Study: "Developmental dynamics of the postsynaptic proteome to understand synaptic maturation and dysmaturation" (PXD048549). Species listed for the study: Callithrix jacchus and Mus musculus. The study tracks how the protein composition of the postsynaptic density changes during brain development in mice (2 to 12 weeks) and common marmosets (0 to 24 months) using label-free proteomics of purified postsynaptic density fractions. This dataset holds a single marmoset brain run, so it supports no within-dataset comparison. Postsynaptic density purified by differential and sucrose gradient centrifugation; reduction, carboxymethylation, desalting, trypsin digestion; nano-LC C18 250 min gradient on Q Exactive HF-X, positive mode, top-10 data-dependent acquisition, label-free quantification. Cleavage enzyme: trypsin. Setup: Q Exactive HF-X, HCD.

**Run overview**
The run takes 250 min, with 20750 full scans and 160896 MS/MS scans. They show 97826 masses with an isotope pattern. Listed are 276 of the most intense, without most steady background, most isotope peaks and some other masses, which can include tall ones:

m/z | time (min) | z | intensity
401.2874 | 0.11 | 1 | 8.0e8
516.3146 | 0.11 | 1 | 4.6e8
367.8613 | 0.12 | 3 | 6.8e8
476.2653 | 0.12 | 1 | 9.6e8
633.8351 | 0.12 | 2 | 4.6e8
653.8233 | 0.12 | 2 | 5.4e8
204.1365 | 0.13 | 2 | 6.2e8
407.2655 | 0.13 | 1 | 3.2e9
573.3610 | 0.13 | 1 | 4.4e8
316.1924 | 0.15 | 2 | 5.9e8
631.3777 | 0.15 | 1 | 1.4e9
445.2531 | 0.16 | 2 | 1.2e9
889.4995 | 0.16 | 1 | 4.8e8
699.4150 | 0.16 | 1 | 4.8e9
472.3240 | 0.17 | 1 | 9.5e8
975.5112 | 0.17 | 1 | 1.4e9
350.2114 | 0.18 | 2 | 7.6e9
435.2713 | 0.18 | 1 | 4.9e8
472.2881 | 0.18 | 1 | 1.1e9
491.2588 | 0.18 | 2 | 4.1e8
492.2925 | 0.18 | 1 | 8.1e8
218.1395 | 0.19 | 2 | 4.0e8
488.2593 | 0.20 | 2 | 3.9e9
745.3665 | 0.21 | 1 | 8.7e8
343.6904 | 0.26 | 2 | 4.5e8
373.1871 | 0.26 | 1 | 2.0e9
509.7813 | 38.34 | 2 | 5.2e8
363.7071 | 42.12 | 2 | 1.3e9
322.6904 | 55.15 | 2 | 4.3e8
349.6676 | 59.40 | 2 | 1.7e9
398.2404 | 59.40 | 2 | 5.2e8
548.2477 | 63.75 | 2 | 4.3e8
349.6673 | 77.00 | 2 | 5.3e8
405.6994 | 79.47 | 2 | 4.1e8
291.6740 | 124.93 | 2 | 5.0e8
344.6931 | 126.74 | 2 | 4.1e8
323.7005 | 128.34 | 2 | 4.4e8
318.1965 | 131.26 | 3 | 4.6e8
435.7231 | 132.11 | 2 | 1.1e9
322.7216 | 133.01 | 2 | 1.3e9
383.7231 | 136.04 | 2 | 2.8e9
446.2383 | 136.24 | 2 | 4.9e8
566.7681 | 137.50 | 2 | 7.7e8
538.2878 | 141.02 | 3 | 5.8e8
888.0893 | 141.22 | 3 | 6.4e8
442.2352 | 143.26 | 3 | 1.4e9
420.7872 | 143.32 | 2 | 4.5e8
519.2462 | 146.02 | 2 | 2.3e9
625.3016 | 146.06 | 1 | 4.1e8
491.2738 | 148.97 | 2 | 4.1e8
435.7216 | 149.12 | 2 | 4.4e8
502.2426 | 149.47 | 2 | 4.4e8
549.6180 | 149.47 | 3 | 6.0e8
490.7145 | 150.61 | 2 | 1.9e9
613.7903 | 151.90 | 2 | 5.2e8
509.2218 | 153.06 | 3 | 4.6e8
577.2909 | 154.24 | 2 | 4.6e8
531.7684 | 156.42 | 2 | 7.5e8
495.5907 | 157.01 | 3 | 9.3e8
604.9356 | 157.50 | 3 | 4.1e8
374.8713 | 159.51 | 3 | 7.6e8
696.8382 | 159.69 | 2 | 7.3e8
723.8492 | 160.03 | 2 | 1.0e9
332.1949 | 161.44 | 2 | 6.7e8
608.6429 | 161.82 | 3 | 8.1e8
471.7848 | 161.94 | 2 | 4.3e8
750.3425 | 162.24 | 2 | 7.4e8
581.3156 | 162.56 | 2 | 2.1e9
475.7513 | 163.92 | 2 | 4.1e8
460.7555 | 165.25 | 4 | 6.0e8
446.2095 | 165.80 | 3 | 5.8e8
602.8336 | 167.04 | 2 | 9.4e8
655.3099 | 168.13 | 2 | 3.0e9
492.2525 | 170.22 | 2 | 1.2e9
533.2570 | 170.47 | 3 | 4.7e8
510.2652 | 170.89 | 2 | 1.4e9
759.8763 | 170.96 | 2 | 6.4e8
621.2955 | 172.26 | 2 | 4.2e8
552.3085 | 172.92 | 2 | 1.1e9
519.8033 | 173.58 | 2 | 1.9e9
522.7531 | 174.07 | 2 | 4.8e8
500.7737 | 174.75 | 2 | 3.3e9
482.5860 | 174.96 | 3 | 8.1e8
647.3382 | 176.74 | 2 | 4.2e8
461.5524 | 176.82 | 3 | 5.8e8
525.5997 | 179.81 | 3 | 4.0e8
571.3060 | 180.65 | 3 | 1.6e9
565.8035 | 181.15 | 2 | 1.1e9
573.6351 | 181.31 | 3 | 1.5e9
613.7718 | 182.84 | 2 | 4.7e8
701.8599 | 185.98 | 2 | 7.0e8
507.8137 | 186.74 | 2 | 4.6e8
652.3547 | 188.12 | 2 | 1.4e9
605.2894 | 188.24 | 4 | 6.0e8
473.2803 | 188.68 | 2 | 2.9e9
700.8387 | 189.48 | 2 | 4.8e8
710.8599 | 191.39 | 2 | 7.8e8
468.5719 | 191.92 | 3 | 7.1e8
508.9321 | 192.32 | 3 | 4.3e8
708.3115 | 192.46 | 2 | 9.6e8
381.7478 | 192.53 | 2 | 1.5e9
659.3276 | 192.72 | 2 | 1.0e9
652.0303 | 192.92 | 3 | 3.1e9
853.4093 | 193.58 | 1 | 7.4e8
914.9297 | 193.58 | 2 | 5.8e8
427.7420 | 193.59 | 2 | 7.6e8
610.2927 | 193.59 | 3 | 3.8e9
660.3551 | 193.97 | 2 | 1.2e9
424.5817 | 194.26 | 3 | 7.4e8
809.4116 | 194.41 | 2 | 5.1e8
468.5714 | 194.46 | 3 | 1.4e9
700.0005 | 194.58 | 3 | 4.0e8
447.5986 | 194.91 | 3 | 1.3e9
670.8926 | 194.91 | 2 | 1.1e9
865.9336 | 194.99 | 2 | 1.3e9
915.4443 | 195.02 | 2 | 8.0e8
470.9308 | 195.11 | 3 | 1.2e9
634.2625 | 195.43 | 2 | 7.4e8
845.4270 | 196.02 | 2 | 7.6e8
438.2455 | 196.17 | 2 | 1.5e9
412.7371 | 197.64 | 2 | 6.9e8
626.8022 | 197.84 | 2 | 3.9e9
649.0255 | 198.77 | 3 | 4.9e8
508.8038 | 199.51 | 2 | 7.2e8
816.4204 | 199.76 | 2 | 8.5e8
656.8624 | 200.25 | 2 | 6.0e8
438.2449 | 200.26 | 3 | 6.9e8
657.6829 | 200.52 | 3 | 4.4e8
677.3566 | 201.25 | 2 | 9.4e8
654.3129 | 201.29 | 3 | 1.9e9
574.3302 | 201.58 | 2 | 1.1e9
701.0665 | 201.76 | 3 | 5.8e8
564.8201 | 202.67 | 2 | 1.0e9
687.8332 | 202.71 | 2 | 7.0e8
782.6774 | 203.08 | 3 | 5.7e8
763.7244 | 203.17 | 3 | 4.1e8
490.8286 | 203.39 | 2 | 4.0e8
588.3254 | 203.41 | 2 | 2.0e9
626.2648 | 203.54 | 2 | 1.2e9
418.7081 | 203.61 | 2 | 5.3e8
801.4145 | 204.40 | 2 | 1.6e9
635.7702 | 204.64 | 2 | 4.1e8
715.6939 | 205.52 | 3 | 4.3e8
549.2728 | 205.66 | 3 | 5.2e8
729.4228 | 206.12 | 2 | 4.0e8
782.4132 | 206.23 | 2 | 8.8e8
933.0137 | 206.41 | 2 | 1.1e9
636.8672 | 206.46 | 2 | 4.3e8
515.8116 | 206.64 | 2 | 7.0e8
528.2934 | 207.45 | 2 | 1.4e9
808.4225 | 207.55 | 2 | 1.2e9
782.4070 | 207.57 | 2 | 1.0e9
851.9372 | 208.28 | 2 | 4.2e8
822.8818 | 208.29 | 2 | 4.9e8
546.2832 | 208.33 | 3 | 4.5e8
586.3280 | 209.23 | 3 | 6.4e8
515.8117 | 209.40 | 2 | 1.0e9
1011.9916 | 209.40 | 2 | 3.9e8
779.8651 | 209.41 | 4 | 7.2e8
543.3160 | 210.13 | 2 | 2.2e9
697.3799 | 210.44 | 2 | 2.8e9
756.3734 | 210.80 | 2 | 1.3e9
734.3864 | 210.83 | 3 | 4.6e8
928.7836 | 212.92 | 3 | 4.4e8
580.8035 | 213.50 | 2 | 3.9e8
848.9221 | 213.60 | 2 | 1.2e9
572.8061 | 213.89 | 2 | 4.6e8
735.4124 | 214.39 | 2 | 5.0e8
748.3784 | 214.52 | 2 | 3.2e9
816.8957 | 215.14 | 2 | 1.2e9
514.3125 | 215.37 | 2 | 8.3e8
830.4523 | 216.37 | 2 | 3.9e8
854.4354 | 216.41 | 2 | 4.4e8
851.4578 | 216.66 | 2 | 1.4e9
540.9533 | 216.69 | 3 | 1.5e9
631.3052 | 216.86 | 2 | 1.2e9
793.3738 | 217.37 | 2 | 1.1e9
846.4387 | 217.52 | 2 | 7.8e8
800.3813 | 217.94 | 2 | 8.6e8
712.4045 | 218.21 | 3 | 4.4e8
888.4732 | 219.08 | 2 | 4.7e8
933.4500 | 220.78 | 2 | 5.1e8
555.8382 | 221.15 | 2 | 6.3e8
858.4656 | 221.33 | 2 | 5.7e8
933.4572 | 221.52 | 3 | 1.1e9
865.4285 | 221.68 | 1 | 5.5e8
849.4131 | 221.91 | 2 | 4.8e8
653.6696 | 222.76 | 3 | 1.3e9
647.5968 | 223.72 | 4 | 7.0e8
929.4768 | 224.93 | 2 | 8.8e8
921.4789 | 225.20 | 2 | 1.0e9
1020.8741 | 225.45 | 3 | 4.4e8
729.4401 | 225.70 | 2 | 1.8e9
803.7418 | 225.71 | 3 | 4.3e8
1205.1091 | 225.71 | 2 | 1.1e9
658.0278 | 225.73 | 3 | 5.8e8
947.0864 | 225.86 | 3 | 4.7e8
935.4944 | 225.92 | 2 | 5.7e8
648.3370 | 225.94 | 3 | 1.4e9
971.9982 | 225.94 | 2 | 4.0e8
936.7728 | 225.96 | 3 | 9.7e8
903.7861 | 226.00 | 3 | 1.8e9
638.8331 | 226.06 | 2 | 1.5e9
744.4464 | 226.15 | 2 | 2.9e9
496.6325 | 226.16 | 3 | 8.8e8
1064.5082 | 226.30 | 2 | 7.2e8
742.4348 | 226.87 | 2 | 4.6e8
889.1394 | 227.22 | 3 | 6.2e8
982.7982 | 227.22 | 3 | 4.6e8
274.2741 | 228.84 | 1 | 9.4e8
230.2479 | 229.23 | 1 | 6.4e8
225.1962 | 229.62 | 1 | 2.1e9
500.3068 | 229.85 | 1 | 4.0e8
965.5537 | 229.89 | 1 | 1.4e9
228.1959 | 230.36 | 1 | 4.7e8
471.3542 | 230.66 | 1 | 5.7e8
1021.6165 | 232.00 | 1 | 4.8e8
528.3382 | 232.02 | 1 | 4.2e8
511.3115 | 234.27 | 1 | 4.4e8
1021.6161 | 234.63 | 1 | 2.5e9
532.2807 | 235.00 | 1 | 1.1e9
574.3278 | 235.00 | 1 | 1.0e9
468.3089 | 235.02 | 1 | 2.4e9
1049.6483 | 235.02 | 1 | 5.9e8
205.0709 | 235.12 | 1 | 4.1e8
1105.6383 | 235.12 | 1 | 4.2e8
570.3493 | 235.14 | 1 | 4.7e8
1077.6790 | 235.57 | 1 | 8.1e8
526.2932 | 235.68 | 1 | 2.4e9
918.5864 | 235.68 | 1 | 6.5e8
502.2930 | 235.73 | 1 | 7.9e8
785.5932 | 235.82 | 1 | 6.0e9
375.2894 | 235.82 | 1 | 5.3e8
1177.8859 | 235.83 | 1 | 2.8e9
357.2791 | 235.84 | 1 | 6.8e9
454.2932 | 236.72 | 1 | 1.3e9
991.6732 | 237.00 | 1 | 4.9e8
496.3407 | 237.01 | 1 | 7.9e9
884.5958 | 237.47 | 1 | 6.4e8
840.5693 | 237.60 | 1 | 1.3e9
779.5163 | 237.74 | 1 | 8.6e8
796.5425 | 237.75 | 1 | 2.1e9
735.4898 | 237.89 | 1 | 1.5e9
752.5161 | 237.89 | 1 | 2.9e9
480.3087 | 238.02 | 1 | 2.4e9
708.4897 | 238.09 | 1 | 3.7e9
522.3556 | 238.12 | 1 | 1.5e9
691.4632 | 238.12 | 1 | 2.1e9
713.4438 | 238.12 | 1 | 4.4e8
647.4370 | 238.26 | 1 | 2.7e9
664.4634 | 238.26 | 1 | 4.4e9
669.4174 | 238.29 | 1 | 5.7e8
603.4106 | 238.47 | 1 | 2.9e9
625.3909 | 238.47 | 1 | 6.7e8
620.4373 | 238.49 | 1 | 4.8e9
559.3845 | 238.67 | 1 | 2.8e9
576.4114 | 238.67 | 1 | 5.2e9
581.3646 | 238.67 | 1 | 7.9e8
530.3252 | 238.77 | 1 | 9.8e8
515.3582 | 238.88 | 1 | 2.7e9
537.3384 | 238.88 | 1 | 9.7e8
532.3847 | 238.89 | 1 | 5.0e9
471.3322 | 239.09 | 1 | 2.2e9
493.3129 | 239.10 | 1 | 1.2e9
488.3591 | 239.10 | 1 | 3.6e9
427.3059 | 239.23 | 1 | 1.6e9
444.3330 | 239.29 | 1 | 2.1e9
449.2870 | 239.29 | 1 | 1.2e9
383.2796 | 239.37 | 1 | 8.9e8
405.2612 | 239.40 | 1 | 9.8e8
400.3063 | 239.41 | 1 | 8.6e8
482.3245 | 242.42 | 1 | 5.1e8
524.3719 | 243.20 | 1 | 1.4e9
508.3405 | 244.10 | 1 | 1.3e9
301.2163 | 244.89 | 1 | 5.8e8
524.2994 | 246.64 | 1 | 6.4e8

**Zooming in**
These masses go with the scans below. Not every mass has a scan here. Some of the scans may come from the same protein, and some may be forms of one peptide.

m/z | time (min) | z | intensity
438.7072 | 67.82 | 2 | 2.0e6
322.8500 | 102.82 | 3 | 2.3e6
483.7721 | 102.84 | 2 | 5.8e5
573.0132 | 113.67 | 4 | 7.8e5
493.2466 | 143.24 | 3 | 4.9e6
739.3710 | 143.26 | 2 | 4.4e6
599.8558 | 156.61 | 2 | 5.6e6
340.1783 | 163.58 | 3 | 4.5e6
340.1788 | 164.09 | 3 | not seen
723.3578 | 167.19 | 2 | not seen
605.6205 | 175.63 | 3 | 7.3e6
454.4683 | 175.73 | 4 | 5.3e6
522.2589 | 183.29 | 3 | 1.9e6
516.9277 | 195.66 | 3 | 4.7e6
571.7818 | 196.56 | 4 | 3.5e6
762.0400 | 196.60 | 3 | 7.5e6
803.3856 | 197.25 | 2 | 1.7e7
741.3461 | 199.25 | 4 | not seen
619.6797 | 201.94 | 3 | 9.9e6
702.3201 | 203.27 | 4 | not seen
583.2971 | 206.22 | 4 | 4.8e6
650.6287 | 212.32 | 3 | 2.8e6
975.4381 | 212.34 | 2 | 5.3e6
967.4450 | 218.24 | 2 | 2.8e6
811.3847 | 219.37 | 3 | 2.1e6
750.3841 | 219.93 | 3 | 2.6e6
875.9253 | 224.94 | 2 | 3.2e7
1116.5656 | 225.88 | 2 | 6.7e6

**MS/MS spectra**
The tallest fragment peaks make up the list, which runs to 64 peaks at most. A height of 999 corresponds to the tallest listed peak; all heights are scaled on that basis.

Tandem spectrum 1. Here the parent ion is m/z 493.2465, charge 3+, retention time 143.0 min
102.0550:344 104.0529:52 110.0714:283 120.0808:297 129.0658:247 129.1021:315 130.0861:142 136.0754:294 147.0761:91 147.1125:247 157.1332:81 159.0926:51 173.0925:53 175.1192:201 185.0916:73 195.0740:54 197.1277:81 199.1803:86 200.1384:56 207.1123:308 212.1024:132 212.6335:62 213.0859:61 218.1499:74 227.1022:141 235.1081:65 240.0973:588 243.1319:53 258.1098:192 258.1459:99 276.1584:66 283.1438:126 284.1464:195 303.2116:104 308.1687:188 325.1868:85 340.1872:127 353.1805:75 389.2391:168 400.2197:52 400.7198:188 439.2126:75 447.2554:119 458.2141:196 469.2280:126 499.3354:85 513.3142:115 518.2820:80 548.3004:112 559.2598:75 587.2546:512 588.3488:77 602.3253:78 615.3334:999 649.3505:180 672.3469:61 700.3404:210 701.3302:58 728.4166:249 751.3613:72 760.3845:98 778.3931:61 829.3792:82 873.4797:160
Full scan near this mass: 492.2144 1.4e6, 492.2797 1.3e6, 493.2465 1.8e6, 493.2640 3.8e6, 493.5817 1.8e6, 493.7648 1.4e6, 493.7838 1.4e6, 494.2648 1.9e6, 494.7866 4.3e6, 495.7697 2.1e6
Best hit: RWDELETTTQAK
Match confidence: 99%
Fragment matches: 102.0550 is imm(E); 129.1021 is y1-H2O; 130.0861 is y1-NH3; 147.1125 is y1; 159.0926 is imm(W); 200.1384 is y2-H2O; 218.1499 is y2; 447.2554 is y4; 458.2141 is b3; 548.3004 is y5; 559.2598 is a4; 587.2546 is b4; 649.3505 is y6; 672.3469 is a5; 700.3404 is b5; 760.3845 is y7-H2O; 778.3931 is y7; 829.3792 is b6

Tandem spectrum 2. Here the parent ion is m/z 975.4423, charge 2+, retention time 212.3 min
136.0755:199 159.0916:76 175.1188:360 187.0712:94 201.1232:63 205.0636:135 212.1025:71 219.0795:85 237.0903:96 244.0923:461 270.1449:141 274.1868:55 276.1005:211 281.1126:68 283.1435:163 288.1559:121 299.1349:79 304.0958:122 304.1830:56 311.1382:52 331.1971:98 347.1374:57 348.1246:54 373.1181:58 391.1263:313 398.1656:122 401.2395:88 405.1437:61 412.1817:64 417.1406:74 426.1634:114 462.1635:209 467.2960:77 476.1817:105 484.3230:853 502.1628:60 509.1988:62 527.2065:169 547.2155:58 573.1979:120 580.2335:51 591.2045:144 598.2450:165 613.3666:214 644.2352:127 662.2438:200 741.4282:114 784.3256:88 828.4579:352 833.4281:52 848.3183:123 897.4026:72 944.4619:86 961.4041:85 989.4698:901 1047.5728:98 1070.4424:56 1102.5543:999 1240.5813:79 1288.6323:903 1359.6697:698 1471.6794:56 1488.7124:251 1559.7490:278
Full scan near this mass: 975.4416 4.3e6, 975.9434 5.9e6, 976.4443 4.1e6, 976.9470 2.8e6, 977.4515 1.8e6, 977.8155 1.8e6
Best hit: DAGM(ox)AEAWLC(cm)SQEPLVR
Match confidence: 99%
Fragment matches: 159.0916 is imm(W); 175.1188 is y1; 187.0712 is b2; 205.0636 is internal GM(ox); 219.0795 is internal M(ox)A; 244.0923 is b3; 274.1868 is y2; 276.1005 is internal AGM(ox); 347.1374 is internal AGM(ox)A; 348.1246 is internal M(ox)AE; 373.1181 is b4-H2O; 391.1263 is b4; 398.1656 is b5-CH4SO; 405.1437 is internal GM(ox)AE; 462.1635 is b5; 467.2960 is y4-NH3; 484.3230 is y4; 527.2065 is b6-CH4SO; 573.1979 is b6-H2O; 591.2045 is b6; 598.2450 is b7-CH4SO; 613.3666 is y5; 644.2352 is b7-H2O; 662.2438 is b7; 741.4282 is y6; 784.3256 is b8-CH4SO; 828.4579 is y7; 848.3183 is b8; 897.4026 is b9-CH4SO; 961.4041 is b9; 989.4698 is y8; 1102.5543 is y9; 1288.6323 is y10; 1359.6697 is y11; 1471.6794 is y12-NH3; 1488.7124 is y12; 1559.7490 is y13

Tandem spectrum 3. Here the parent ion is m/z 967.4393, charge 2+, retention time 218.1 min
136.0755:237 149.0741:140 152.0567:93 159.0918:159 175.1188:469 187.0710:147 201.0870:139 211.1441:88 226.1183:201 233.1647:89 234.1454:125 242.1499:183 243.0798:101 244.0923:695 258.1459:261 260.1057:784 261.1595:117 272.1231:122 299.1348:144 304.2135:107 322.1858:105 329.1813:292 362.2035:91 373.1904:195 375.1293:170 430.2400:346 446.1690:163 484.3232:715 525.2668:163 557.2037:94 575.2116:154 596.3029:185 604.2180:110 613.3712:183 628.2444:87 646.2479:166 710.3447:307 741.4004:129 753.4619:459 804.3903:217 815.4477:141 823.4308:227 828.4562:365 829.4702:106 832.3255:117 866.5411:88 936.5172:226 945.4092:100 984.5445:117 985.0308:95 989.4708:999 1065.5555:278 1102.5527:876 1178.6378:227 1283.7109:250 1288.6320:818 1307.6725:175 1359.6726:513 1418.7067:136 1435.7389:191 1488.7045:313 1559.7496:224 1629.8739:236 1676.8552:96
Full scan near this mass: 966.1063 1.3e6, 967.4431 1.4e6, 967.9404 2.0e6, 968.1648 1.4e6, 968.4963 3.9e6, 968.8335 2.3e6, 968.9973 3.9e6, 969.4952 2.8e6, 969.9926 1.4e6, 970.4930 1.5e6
Compared with scan 2, the neutral mass is about 16.01 Da lighter. The peaks in common include that scan's y5, y7, y8, y9, y10, y11, y12 and y13. Shifted by that mass: scan 2's b4 to 375.1293, b5 to 446.1690, b6 to 575.2116, b7 to 646.2479, b8 to 832.3255.
Best hit: DAGMAEAWLC(cm)SQEPLVR
Match confidence: 99%
Fragment matches: 159.0918 is imm(W); 175.1188 is y1; 187.0710 is b2; 201.0870 is internal AE; 211.1441 is internal PL; 244.0923 is b3; 260.1057 is internal AGM; 272.1231 is internal AEA; 375.1293 is b4; 446.1690 is b5; 484.3232 is y4; 557.2037 is b6-H2O; 575.2116 is b6; 613.3712 is y5; 628.2444 is b7-H2O; 646.2479 is b7; 828.4562 is y7; 832.3255 is b8; 945.4092 is b9; 989.4708 is y8; 1102.5527 is y9; 1288.6320 is y10; 1359.6726 is y11; 1488.7045 is y12; 1559.7496 is y13

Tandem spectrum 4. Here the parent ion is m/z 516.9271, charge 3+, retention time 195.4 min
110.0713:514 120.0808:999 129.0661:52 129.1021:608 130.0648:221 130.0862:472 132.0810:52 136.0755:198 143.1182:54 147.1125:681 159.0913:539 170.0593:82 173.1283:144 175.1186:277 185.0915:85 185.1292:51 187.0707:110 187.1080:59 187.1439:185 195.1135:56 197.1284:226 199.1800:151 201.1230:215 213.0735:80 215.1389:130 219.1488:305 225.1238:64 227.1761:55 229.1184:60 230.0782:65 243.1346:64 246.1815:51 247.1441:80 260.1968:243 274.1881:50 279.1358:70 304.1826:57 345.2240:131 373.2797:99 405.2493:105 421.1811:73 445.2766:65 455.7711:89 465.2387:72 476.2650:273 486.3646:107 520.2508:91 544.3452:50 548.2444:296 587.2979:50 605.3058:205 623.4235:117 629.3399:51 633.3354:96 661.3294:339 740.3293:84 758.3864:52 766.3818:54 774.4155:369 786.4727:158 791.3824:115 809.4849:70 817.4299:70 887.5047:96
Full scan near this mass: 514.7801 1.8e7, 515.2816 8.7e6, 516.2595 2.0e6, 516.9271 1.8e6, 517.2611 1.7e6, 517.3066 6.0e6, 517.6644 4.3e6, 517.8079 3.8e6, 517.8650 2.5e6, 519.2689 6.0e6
Best hit: KQQMLEWEMAVR
Match confidence: 99%
Fragment matches: 120.0808 is b2-H2O^2; 159.0913 is imm(W); 175.1186 is y1; 274.1881 is y2; 345.2240 is y3; 476.2650 is y4; 587.2979 is y5-H2O; 605.3058 is y5; 629.3399 is b5; 758.3864 is b6; 791.3824 is y6

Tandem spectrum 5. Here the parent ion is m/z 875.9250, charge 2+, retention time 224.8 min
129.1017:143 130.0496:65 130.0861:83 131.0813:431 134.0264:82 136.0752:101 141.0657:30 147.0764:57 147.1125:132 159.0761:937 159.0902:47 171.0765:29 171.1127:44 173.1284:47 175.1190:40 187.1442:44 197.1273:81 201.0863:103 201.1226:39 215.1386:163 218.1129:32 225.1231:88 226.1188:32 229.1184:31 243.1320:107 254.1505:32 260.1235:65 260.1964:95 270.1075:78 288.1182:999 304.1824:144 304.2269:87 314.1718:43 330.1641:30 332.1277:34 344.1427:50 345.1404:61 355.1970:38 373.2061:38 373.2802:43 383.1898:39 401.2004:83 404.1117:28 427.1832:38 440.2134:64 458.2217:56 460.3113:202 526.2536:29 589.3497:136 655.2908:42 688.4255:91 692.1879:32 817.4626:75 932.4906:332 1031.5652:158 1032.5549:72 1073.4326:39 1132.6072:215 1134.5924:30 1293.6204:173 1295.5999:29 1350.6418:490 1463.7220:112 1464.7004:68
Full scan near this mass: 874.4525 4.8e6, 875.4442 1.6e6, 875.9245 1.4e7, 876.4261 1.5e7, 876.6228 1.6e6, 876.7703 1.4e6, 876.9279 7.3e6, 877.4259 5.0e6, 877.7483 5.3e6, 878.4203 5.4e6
Best hit: SAELGC(cm)TVDEVESLIK
Match confidence: 99%
Fragment matches: 129.1017 is y1-H2O; 130.0861 is y1-NH3; 131.0813 is a2; 141.0657 is b2-H2O; 147.1125 is y1; 159.0761 is b2; 171.1127 is internal LG; 173.1284 is internal TV-CO; 201.0863 is internal AE; 201.1226 is internal TV; 215.1386 is internal EL-CO; 225.1231 is internal EL-H2O; 229.1184 is internal EV; 243.1320 is internal EL; 260.1235 is a3; 260.1964 is y2; 270.1075 is b3-H2O; 288.1182 is b3; 314.1718 is internal AEL; 330.1641 is internal ESL; 332.1277 is internal LGC(cm); 344.1427 is internal VDE; 373.2061 is a4; 373.2802 is y3; 383.1898 is b4-H2O; 401.2004 is b4; 440.2134 is b5-H2O; 458.2217 is b5; 460.3113 is y4; 589.3497 is y5; 688.4255 is y6; 817.4626 is y7; 932.4906 is y8; 1031.5652 is y9; 1132.6072 is y10; 1293.6204 is y11; 1350.6418 is y12; 1463.7220 is y13

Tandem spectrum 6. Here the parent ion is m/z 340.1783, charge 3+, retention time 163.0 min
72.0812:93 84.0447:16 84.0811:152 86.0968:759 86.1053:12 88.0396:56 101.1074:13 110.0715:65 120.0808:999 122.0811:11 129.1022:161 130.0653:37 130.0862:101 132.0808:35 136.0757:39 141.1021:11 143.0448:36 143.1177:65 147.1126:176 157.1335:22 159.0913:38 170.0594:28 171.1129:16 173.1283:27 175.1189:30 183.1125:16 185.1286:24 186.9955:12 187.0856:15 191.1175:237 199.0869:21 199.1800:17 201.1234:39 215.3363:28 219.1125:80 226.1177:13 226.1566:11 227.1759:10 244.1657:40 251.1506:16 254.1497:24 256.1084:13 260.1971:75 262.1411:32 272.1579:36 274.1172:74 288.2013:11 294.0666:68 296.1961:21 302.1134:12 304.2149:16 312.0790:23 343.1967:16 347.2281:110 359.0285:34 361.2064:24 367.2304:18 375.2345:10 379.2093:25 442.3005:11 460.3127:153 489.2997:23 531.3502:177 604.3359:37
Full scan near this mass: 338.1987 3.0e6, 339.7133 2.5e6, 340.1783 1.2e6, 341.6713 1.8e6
Best hit: DWLDKVDK
Match confidence: 99%
Fragment matches: 72.0812 is imm(V); 84.0811 is imm(K-NH3); 86.0968 is imm(L/I); 88.0396 is a1; 101.1074 is imm(K); 129.1022 is y1-H2O; 130.0862 is y1-NH3; 147.1126 is y1; 159.0913 is imm(W); 262.1411 is y2; 274.1172 is a2; 302.1134 is b2; 343.1967 is y3-H2O; 361.2064 is y3; 489.2997 is y4; 604.3359 is y5

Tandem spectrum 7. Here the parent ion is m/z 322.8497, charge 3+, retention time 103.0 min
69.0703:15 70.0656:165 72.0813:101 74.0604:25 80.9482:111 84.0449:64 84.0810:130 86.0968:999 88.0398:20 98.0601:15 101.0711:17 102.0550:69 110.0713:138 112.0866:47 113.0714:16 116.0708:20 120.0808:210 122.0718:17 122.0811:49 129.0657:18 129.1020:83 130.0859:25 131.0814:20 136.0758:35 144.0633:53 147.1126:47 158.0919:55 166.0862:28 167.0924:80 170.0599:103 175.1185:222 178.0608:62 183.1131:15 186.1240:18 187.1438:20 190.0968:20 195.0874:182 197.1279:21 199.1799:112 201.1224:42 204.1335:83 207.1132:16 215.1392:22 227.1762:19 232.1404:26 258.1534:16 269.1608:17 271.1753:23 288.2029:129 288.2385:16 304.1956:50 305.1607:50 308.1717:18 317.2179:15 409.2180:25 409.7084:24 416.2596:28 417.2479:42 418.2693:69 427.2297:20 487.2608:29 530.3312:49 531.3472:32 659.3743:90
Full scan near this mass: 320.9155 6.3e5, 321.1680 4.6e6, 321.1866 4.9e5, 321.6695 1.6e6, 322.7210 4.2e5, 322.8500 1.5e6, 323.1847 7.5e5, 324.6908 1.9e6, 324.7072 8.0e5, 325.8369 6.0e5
Best hit: LGHELELR
Match confidence: 99%
Fragment matches: 84.0449 is imm(E-H2O); 86.0968 is imm(L/I); 102.0550 is imm(E); 110.0713 is imm(H); 112.0866 is imm(R-NH3); 158.0919 is y1-NH3; 167.0924 is internal GH-CO; 175.1185 is y1; 195.0874 is internal GH; 271.1753 is y2-NH3; 288.2029 is y2; 308.1717 is b3; 417.2479 is y3; 427.2297 is y7^2; 530.3312 is y4; 659.3743 is y5

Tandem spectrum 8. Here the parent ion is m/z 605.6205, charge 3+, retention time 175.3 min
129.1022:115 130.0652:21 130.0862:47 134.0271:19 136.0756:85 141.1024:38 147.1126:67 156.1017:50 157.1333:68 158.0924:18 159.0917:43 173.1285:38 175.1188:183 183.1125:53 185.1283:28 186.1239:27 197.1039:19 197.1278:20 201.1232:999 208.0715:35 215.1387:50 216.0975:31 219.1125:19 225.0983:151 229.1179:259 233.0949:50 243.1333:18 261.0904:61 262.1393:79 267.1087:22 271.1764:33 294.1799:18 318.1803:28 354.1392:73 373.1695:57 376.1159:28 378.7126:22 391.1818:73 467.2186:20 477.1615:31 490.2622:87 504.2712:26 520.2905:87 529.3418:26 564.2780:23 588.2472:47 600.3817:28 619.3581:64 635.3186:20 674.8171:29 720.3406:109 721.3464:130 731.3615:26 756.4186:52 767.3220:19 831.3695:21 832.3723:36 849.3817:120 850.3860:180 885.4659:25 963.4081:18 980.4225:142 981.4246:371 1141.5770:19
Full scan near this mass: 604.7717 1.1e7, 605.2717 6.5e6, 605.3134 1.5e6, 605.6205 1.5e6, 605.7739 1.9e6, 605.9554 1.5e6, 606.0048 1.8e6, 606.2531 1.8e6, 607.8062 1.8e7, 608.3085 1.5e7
Best hit: SHELGQDYEHVTMLR
Match confidence: 99%
Fragment matches: 136.0756 is imm(Y); 158.0924 is y1-NH3; 175.1188 is y1; 197.1039 is a2; 225.0983 is b2; 271.1764 is y2-NH3; 354.1392 is b3; 378.7126 is y6^2; 467.2186 is b4; 520.2905 is y4; 619.3581 is y5; 674.8171 is y11^2; 731.3615 is y12^2; 756.4186 is y6; 885.4659 is y7

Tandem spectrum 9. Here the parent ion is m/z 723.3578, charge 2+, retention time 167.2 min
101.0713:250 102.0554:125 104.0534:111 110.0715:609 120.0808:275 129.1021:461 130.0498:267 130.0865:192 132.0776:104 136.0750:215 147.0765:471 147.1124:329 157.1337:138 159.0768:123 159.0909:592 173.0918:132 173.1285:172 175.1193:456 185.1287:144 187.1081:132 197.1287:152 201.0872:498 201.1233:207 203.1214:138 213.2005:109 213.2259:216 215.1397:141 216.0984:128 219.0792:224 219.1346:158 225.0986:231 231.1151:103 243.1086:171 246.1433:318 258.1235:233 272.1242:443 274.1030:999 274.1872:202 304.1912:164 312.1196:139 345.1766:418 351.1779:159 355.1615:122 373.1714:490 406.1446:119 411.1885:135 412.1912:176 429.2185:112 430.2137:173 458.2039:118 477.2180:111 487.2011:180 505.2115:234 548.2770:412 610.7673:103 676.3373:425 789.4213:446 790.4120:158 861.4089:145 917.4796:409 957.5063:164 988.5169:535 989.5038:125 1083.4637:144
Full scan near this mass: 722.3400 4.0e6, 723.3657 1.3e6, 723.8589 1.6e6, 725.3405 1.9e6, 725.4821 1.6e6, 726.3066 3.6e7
Best hit: AEAWAQLQGSSAAR
Match confidence: 99%
Fragment matches: 101.0713 is imm(Q); 102.0554 is imm(E); 159.0909 is imm(W); 173.0918 is a2; 175.1193 is y1; 201.0872 is b2; 272.1242 is b3; 458.2039 is b4; 548.2770 is y6; 676.3373 is y7; 789.4213 is y8; 917.4796 is y9; 988.5169 is y10

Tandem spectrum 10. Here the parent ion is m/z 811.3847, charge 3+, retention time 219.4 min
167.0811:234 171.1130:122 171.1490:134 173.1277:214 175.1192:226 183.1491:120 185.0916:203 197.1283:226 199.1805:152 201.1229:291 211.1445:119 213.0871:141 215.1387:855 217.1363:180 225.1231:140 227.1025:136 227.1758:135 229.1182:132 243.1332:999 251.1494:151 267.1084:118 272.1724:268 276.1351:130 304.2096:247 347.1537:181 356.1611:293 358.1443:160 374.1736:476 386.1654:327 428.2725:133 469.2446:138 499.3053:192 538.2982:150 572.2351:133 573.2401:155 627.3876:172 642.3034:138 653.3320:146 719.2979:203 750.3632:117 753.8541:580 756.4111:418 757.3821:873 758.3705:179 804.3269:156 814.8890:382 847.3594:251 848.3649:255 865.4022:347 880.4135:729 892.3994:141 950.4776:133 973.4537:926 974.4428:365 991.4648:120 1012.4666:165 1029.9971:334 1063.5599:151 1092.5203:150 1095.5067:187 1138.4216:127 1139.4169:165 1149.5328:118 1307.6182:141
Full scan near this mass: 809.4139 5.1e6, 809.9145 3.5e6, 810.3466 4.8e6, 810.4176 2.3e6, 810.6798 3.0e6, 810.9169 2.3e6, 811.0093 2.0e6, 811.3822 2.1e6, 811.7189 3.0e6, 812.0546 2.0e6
Best hit: ELMLWMDGVNLQMDAQERPR
Match confidence: 90%
Fragment matches: 175.1192 is y1; 215.1387 is a2; 225.1231 is b2-H2O; 243.1332 is b2; 272.1724 is y2; 356.1611 is b3-H2O; 374.1736 is b3; 386.1654 is internal DGVN; 428.2725 is y3; 469.2446 is b4-H2O; 756.4111 is y6; 757.3821 is y13^2; 814.8890 is y14^2; 880.4135 is y15^2; 973.4537 is y16^2; 1029.9971 is y17^2; 1095.5067 is y18^2

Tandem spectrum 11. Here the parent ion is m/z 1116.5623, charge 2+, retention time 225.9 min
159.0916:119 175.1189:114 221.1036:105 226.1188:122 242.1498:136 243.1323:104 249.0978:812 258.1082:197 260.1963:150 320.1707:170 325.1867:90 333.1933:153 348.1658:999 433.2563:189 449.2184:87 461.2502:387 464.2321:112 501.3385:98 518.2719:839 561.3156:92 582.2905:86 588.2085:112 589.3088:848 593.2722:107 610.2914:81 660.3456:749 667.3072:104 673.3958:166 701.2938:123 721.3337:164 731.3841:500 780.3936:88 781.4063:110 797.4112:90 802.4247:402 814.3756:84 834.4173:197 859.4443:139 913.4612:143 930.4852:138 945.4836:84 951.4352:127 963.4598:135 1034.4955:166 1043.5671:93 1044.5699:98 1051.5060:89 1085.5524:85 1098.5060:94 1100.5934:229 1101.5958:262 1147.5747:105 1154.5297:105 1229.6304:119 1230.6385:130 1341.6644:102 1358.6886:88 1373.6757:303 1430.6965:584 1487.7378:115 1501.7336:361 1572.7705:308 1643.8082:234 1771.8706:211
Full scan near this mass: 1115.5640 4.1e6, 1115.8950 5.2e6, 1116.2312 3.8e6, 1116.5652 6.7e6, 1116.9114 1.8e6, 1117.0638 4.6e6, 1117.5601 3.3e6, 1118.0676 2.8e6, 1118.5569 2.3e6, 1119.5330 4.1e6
Best hit: (pyro)-QHVLGAAAAGPELAELQEMWK
Match confidence: 99%
Fragment matches: 159.0916 is imm(W); 221.1036 is a2; 226.1188 is internal AGP; 243.1323 is internal EL; 249.0978 is b2; 258.1082 is internal QE; 320.1707 is a3; 333.1933 is y2; 348.1658 is b3; 433.2563 is a4; 461.2502 is b4; 464.2321 is y3; 518.2719 is b5; 561.3156 is a6; 589.3088 is b6; 593.2722 is y4; 660.3456 is b7; 721.3337 is y5; 731.3841 is b8; 802.4247 is b9; 834.4173 is y6; 859.4443 is b10; 963.4598 is y7; 1034.4955 is y8; 1147.5747 is y9; 1373.6757 is y11; 1430.6965 is y12; 1501.7336 is y13; 1572.7705 is y14; 1643.8082 is y15; 1771.8706 is y17
Likely co-fragmented peptide: LAGGNDVGIFVAGIQEGTSAEQEGLQEGDQILK, charge 3, m/z 1115.24; its peaks: 242.1498 is b3; 260.1963 is y2; 501.3385 is y4; 797.4112 is b9; 930.4852 is y8; 1043.5671 is y9; 1100.5934 is y10; 1229.6304 is y11

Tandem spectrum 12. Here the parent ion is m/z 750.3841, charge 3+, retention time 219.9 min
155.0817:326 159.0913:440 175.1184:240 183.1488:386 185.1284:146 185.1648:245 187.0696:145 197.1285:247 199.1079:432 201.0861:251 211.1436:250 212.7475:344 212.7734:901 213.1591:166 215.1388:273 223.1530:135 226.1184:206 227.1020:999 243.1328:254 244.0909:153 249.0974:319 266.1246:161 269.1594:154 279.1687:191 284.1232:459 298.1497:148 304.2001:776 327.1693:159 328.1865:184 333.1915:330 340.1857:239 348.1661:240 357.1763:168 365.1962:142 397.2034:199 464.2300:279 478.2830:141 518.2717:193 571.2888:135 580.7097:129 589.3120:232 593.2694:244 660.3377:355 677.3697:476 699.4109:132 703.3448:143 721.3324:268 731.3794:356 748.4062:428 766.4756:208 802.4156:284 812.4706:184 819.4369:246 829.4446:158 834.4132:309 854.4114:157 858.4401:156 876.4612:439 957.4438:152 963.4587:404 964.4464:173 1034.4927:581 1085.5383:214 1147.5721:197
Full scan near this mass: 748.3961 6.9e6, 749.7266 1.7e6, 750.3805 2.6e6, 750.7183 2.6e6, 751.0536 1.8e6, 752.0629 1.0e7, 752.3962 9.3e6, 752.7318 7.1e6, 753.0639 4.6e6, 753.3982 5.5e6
Against scan 11, the neutral mass is about 17.02 Da heavier. Recurring here: scan 11's y2, y3, y4, y5, y6, y7, y8 and y9. Shifted by that mass: that scan's b2 to 266.1246, b3 to 365.1962, b4 to 478.2830, b7 to 677.3697, b8 to 748.4062.
Best hit: QHVLGAAAAGPELAELQEMWK
Match confidence: 99%
Fragment matches: 155.0817 is internal GP; 159.0913 is imm(W); 185.1284 is internal LA; 185.1648 is internal VL-CO; 199.1079 is internal PE-CO; 201.0861 is internal AE; 213.1591 is internal VL; 215.1388 is internal EL-CO; 226.1184 is internal AGP; 227.1020 is internal PE; 243.1328 is internal EL; 249.0974 is b2-NH3; 266.1246 is b2; 284.1232 is internal GPE; 333.1915 is y2; 340.1857 is internal PEL; 348.1661 is b3-NH3; 365.1962 is b3; 397.2034 is internal GPEL; 464.2300 is y3; 478.2830 is b4; 518.2717 is b5-NH3; 589.3120 is b6-NH3; 593.2694 is y4; 660.3377 is b7-NH3; 677.3697 is b7; 721.3324 is y5; 731.3794 is b8-NH3; 748.4062 is b8; 802.4156 is b9-NH3; 819.4369 is b9; 834.4132 is y6; 876.4612 is b10; 963.4587 is y7; 1034.4927 is y8; 1085.5383 is b12-NH3; 1147.5721 is y9

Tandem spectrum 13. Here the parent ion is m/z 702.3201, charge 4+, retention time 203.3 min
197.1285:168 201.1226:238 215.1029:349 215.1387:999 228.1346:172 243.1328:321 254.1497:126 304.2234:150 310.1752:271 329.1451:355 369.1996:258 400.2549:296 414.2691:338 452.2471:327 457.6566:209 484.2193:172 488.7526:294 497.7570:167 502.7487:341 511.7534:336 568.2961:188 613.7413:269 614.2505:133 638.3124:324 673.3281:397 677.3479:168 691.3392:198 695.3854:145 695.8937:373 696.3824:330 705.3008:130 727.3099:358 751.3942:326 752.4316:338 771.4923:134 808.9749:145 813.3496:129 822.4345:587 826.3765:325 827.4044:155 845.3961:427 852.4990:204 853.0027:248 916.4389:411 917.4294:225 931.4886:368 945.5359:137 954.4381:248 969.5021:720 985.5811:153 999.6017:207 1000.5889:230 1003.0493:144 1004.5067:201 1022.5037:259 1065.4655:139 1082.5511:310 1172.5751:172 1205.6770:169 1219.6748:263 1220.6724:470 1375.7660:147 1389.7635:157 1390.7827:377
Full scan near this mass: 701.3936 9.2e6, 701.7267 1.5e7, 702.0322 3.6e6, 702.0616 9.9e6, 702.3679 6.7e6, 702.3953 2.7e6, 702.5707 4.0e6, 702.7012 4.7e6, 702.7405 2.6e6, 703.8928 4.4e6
Best hit: HC(cm)AYEHDIQALSAQVQQVQDDGHR
Match confidence: 90%
Fragment matches: 369.1996 is y3; 457.6566 is b7^2; 484.2193 is y4; 613.7413 is b10^2; 705.3008 is b12-NH3^2; 727.3099 is y6; 813.3496 is b14^2; 826.3765 is y7; 954.4381 is y8; 1004.5067 is y18^2; 1065.4655 is y9-NH3

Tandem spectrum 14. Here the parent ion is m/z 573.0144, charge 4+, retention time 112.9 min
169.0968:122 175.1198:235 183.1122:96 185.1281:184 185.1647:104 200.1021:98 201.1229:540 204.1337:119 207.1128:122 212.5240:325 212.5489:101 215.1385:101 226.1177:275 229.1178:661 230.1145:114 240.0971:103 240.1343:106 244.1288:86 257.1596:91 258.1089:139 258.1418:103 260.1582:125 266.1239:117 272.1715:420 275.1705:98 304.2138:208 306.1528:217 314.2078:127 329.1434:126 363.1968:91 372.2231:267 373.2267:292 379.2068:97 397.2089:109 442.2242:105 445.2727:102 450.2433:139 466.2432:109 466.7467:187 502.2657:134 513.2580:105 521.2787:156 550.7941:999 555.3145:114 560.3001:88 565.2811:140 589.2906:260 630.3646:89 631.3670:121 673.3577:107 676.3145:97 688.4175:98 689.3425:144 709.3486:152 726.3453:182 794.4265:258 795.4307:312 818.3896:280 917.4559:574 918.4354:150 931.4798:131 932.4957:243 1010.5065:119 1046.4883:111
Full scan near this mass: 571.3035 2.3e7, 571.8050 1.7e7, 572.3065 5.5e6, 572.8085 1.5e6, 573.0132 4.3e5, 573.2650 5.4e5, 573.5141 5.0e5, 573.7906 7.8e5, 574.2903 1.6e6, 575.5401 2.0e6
Best hit: HQLAASSQDMIDHEHPESTR
Match confidence: 90%
Fragment matches: 175.1198 is y1; 266.1239 is b2; 363.1968 is y3; 379.2068 is b3; 450.2433 is b4; 521.2787 is b5; 589.2906 is y5; 726.3453 is y6

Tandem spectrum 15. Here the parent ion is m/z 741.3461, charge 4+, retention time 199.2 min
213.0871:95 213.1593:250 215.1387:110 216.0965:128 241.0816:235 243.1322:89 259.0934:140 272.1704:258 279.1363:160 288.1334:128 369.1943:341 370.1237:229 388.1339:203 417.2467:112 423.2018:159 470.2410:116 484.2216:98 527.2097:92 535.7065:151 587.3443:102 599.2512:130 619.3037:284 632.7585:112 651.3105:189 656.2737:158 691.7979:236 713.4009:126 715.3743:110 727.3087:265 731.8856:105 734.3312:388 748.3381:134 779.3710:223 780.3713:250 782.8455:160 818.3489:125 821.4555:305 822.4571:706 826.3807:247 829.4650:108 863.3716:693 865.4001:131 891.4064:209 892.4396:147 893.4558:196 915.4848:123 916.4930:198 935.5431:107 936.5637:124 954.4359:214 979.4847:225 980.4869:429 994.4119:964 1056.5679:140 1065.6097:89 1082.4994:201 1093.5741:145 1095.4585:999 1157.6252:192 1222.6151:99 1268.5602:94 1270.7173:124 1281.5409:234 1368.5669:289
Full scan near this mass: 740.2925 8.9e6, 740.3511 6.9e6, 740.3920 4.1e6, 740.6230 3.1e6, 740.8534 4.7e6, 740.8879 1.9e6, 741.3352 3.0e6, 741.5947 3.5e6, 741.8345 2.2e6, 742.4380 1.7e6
Relative to scan 13, the neutral mass is about 156.10 Da heavier. Shared peaks include scan 13's y3, y4, y6, y7 and y8. Moved by the same mass, divided by the ion's charge: that scan's b7^2 to 535.7065 (b8^2 here), b10^2 to 691.7979 (b11^2 here), b14^2 to 891.4064 (b15^2 here).
Best hit: RHC(cm)AYEHDIQALSAQVQQVQDDGHR
Match confidence: 99%
Fragment matches: 369.1943 is y3; 484.2216 is y4; 535.7065 is b8^2; 599.2512 is y5; 656.2737 is b10^2; 691.7979 is b11^2; 727.3087 is y6; 748.3381 is b12^2; 782.8455 is b13-H2O^2; 826.3807 is y7; 865.4001 is b22^3; 891.4064 is b15^2; 954.4359 is y8; 1082.4994 is y9
Likely co-fragmented peptide: ISWTMEDSDLER, charge 2, m/z 741.33; its peaks: 417.2467 is y3; 619.3037 is y5; 734.3312 is y6; 863.3716 is y7; 994.4119 is y8; 1095.4585 is y9; 1281.5409 is y10; 1368.5669 is y11

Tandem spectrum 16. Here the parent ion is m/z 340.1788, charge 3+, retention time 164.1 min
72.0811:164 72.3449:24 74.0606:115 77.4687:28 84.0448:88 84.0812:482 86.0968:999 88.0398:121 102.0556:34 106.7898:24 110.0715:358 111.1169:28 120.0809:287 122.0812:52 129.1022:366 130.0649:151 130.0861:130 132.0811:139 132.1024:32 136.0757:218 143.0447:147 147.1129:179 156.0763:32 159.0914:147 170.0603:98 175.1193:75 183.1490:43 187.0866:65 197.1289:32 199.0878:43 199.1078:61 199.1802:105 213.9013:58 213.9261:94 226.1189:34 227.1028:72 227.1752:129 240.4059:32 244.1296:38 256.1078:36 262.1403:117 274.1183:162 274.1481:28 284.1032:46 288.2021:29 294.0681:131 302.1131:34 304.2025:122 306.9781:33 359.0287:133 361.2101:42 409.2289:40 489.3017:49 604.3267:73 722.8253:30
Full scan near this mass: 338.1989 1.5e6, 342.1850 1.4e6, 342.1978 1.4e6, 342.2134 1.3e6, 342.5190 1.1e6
The same precursor as scan 6. Shared peaks include scan 6's b2, y1, y2, y3, y4 and y5.
Best hit: DWLDKVDK
Match confidence: 98%
Fragment matches: 72.0811 is imm(V); 74.0606 is y1^2; 84.0812 is imm(K-NH3); 86.0968 is imm(L/I); 88.0398 is a1; 129.1022 is y1-H2O; 130.0861 is y1-NH3; 147.1129 is y1; 159.0914 is imm(W); 244.1296 is y2-H2O; 262.1403 is y2; 274.1183 is a2; 284.1032 is b2-H2O; 302.1131 is b2; 361.2101 is y3; 489.3017 is y4; 604.3267 is y5

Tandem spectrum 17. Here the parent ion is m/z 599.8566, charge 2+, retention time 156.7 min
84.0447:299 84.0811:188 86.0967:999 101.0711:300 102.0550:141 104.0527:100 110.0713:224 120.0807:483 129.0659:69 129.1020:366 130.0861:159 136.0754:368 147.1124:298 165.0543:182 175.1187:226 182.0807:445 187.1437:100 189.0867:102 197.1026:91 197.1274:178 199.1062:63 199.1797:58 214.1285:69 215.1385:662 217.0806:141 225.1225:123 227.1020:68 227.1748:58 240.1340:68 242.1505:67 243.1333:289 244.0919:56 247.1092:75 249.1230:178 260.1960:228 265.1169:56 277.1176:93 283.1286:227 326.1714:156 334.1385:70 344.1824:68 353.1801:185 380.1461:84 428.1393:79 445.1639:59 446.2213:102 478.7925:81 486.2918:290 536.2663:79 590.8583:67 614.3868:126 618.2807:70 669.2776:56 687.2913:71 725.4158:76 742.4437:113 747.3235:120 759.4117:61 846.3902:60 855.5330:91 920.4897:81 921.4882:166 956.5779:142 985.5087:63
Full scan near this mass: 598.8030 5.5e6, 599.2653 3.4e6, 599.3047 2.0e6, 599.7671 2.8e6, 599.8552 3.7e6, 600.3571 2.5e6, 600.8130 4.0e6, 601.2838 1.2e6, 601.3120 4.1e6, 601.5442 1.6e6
Best hit: ELTLQKPELK
Match confidence: 99%
Fragment matches: 84.0447 is imm(E-H2O); 84.0811 is imm(K-NH3); 86.0967 is imm(L/I); 101.0711 is imm(Q); 102.0550 is a1; 129.1020 is y1-H2O; 130.0861 is y1-NH3; 147.1124 is y1; 199.1062 is internal PE-CO; 215.1385 is a2; 225.1225 is b2-H2O; 227.1020 is internal PE; 242.1505 is internal LQ; 243.1333 is b2; 260.1960 is y2; 326.1714 is b3-H2O; 344.1824 is b3; 478.7925 is y8^2; 486.2918 is y4; 590.8583 is precursor-H2O^2; 614.3868 is y5; 725.4158 is y6-NH3; 742.4437 is y6; 855.5330 is y7; 956.5779 is y8

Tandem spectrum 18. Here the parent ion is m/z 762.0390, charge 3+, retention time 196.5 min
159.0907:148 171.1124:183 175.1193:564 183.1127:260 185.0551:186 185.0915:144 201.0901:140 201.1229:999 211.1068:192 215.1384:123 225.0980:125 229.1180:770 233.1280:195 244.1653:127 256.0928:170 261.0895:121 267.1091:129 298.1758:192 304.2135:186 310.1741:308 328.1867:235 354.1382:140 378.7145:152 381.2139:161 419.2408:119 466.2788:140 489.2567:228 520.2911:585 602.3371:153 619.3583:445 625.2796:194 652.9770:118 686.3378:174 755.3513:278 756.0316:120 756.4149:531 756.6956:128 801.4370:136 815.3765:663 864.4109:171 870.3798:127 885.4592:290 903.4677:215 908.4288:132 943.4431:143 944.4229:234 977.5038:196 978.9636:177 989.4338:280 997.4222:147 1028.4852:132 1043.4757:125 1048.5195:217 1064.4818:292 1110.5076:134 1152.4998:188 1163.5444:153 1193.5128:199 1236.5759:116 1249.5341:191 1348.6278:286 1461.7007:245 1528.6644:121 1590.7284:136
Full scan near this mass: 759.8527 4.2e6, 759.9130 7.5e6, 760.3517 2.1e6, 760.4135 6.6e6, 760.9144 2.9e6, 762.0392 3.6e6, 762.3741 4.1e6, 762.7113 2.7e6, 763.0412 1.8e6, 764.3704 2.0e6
Relative to scan 8, the neutral mass is about 469.26 Da heavier. The peaks in common include scan 8's y1, y4, y5, y6, y6^2 and y7.
Best hit: EVVAASHELGQDYEHVTMLR
Match confidence: 99%
Fragment matches: 171.1124 is internal VA; 175.1193 is y1; 201.1229 is a2; 211.1068 is b2-H2O; 225.0980 is internal SH; 229.1180 is b2; 267.1091 is internal HE; 310.1741 is b3-H2O; 328.1867 is b3; 354.1382 is internal SHE; 378.7145 is y6^2; 381.2139 is b4-H2O; 419.2408 is y3; 520.2911 is y4; 602.3371 is y5-NH3; 619.3583 is y5; 652.9770 is y17^3; 756.0316 is precursor-H2O^3; 756.4149 is y6; 864.4109 is y14^2; 885.4592 is y7; 943.4431 is y16^2; 978.9636 is y17^2; 1028.4852 is y18^2; 1048.5195 is y8; 1163.5444 is y9; 1236.5759 is b12; 1348.6278 is y11; 1461.7007 is y12; 1528.6644 is b14; 1590.7284 is y13

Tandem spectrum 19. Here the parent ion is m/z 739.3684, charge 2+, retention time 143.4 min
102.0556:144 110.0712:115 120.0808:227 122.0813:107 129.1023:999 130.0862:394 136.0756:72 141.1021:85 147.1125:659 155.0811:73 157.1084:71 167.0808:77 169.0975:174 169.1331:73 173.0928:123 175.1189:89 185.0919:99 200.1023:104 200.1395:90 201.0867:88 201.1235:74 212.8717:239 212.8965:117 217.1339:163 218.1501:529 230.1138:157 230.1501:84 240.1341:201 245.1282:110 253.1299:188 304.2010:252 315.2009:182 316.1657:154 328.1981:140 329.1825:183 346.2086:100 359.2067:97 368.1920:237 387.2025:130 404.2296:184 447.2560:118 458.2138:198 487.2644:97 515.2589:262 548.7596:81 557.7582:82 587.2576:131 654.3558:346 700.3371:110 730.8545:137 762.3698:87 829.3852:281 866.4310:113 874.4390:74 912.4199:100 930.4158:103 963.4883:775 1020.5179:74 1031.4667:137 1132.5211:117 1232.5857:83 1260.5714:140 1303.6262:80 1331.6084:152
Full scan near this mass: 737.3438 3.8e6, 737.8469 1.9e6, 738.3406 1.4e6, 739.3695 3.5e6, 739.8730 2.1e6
The same neutral mass as scan 1, at another charge and at about the same time. Recurring here: scan 1's b3, b4, b5, b6, y1, y2 and y4.
Best hit: RWDELETTTQAK
Match confidence: 99%
Fragment matches: 102.0556 is imm(E); 129.1023 is y1-H2O; 130.0862 is y1-NH3; 147.1125 is y1; 200.1395 is y2-H2O; 201.1235 is y2-NH3; 218.1501 is y2; 328.1981 is y3-H2O; 329.1825 is y3-NH3; 346.2086 is y3; 447.2560 is y4; 458.2138 is b3; 557.7582 is b9-H2O^2; 587.2576 is b4; 700.3371 is b5; 730.8545 is precursor-NH3^2; 829.3852 is b6; 874.4390 is y8-NH3; 912.4199 is b7-H2O; 930.4158 is b7; 1020.5179 is y9; 1031.4667 is b8; 1132.5211 is b9; 1232.5857 is a10; 1260.5714 is b10; 1303.6262 is y11-H2O; 1331.6084 is b11

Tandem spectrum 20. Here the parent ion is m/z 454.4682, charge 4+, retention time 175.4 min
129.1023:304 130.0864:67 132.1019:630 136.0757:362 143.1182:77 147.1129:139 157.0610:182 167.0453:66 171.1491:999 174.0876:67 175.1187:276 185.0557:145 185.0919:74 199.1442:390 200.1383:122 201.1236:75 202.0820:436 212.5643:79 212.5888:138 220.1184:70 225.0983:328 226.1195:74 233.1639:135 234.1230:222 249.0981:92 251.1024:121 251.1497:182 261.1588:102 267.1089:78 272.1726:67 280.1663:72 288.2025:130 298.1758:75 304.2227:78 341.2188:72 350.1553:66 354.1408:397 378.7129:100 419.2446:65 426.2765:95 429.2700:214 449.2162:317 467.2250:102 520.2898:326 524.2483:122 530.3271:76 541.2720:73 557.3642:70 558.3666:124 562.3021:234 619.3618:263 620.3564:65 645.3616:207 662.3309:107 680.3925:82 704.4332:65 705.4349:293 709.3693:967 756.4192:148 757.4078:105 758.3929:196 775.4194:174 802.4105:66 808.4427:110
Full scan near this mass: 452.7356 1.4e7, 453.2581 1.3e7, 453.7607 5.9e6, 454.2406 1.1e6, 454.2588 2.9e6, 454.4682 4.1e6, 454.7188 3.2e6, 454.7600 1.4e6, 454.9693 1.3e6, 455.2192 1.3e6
Same neutral mass as scan 8, in a different charge state and at about the same time. Recurring here: that scan's b2, b3, b4, y1, y4, y5, y6 and y6^2.
Best hit: SHELGQDYEHVTMLR
Match confidence: 99%
Fragment matches: 136.0757 is imm(Y); 175.1187 is y1; 225.0983 is b2; 288.2025 is y2; 354.1408 is b3; 378.7129 is y6^2; 419.2446 is y3; 449.2162 is b4-H2O; 467.2250 is b4; 520.2898 is y4; 524.2483 is b5; 619.3618 is y5; 756.4192 is y6

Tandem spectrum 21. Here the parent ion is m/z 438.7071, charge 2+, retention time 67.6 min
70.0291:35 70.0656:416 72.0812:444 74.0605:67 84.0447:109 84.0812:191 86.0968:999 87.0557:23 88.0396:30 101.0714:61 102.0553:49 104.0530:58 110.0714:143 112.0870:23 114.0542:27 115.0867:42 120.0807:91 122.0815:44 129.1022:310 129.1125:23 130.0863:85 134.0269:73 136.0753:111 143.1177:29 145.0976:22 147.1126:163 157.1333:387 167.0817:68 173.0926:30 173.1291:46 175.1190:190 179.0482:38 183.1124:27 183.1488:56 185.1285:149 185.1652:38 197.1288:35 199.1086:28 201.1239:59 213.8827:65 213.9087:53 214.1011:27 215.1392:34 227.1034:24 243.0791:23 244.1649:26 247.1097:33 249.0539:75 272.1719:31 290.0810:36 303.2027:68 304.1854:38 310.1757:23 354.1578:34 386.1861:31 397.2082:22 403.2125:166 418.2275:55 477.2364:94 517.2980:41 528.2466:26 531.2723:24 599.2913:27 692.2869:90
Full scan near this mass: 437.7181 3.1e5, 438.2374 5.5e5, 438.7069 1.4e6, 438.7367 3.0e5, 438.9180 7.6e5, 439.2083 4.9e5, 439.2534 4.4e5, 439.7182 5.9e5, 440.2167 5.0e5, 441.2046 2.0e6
Best hit: ALC(cm)QPMR
Match confidence: 85%
Fragment matches: 70.0656 is imm(P); 84.0447 is imm(Q-NH3); 86.0968 is imm(L/I); 101.0714 is imm(Q); 104.0530 is imm(M); 112.0870 is imm(R-NH3); 129.1125 is imm(R); 157.1333 is a2; 175.1190 is y1; 185.1285 is b2; 290.0810 is internal C(cm)Q; 386.1861 is y3-NH3; 403.2125 is y3; 531.2723 is y4; 692.2869 is y5

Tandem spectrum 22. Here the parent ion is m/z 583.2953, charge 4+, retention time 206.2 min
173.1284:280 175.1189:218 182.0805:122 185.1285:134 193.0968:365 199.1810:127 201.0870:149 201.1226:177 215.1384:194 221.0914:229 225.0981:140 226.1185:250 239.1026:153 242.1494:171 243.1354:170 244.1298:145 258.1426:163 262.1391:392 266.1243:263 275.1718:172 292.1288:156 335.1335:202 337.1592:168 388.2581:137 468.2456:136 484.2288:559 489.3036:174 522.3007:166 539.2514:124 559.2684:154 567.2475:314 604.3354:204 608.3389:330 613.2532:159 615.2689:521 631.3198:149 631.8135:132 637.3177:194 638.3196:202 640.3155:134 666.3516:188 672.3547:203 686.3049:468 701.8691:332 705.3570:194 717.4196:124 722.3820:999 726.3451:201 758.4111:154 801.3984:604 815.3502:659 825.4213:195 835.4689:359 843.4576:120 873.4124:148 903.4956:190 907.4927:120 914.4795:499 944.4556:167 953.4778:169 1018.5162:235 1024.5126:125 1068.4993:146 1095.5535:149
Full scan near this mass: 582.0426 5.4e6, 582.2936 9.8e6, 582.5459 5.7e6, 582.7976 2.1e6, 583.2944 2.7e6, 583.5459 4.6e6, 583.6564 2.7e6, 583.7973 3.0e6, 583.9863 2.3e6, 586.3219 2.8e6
Against scan 16, the neutral mass is about 1311.64 Da heavier. Recurring here: scan 16's y2, y4 and y5.
Best hit: HQAFMAELAANKDWLDKVDK
Match confidence: 99%
Fragment matches: 244.1298 is y2-H2O; 262.1391 is y2; 266.1243 is b2; 337.1592 is b3; 468.2456 is y12^3; 484.2288 is b4; 489.3036 is y4; 604.3354 is y5; 615.2689 is b5; 666.3516 is y11^2; 686.3049 is b6; 701.8691 is y12^2; 717.4196 is y6; 758.4111 is y13^2; 815.3502 is b7; 903.4956 is y7; 1018.5162 is y8; 1024.5126 is y18-NH3^2
Likely co-fragmented peptide: TKEEALELINGYIQK, charge 3, m/z 583.65; its peaks: 275.1718 is y2; 388.2581 is y3; 559.2684 is b5; 608.3389 is y5; 672.3547 is b6; 722.3820 is y6; 801.3984 is b7; 835.4689 is y7; 914.4795 is b8

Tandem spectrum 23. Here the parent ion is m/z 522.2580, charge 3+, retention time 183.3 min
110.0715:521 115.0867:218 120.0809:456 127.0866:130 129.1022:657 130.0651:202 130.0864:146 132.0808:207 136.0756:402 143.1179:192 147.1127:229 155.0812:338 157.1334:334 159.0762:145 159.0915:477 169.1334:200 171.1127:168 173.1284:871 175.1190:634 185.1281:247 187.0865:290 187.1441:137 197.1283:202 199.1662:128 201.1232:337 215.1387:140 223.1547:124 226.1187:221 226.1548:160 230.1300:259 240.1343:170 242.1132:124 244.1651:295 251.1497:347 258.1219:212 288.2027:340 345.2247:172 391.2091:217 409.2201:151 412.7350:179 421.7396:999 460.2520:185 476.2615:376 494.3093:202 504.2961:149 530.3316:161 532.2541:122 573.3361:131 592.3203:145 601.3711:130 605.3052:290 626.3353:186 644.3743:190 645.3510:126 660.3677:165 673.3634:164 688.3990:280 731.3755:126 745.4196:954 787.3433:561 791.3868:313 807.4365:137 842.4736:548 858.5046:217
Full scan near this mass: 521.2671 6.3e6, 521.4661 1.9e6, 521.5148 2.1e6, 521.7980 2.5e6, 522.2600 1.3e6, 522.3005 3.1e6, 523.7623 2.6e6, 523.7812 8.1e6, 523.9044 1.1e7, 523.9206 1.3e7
Against scan 4, the neutral mass is about 15.99 Da heavier. The peaks in common include scan 4's y1, y3, y4, y5 and y6.
Best hit: KQQM(ox)LEWEMAVR
Match confidence: 99%
Fragment matches: 120.0809 is b2-H2O^2; 159.0915 is imm(W); 175.1190 is y1; 240.1343 is b2-NH3; 345.2247 is y3; 476.2615 is y4; 532.2541 is b4; 605.3052 is y5; 791.3868 is y6
Likely co-fragmented peptide: SLPGSALELR, charge 2, m/z 521.80; its peaks: 201.1232 is b2; 288.2027 is y2; 530.3316 is y4; 601.3711 is y5; 688.3990 is y6; 745.4196 is y7; 842.4736 is y8

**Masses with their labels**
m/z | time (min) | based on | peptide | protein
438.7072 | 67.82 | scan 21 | ALC(cm)QPMR | SPTBN2
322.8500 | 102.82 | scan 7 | LGHELELR | SPTBN2
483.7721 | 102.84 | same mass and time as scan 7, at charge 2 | LGHELELR | SPTBN2
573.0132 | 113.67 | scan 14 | HQLAASSQDMIDHEHPESTR | SPTBN2
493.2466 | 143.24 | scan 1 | RWDELETTTQAK | SPTBN2
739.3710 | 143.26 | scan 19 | RWDELETTTQAK | SPTBN2
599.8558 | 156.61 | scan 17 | ELTLQKPELK | SPTBN2
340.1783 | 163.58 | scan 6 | DWLDKVDK | SPTBN2
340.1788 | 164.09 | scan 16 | DWLDKVDK | SPTBN2
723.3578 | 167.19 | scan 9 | AEAWAQLQGSSAAR | SPTBN2
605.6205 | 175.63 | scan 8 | SHELGQDYEHVTMLR | SPTBN2
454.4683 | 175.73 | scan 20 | SHELGQDYEHVTMLR | SPTBN2
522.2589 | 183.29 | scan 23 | KQQM(ox)LEWEMAVR | SPTBN2
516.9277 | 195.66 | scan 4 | KQQMLEWEMAVR | SPTBN2
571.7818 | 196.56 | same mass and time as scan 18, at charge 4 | EVVAASHELGQDYEHVTMLR | SPTBN2
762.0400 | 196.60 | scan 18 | EVVAASHELGQDYEHVTMLR | SPTBN2
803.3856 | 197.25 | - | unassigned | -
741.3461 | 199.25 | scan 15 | RHC(cm)AYEHDIQALSAQVQQVQDDGHR | SPTBN2
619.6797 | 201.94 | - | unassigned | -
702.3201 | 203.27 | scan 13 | HC(cm)AYEHDIQALSAQVQQVQDDGHR | SPTBN2
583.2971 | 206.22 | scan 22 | HQAFMAELAANKDWLDKVDK | SPTBN2
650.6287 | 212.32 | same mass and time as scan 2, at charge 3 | DAGM(ox)AEAWLC(cm)SQEPLVR | SPTBN2
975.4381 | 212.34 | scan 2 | DAGM(ox)AEAWLC(cm)SQEPLVR | SPTBN2
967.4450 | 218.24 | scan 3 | DAGMAEAWLC(cm)SQEPLVR | SPTBN2
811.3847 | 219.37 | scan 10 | ELMLWMDGVNLQMDAQERPR | SPTBN2
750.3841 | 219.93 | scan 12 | QHVLGAAAAGPELAELQEMWK | SPTBN2
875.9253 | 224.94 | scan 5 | SAELGC(cm)TVDEVESLIK | SPTBN2
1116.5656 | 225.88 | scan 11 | (pyro)-QHVLGAAAAGPELAELQEMWK | SPTBN2

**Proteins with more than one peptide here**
- Scans 1, 2, 3, 4, 5, 6, 7, 8, 9, 10, 11, 12, 13, 14, 15, 16, 17, 18, 19, 20, 21, 22 and 23: 17 peptides of Spectrin beta chain (SPTBN2, U3BXF1). These scans cover residues 1319-1338, 1342-1351, 1364-1375, 1424-1435, 1472-1478, 1551-1571, 1573-1580, 1645-1664, 1714-1733, 1841-1865, 1886-1899, 1918-1937 and 2021-2053 of its 2394 residues.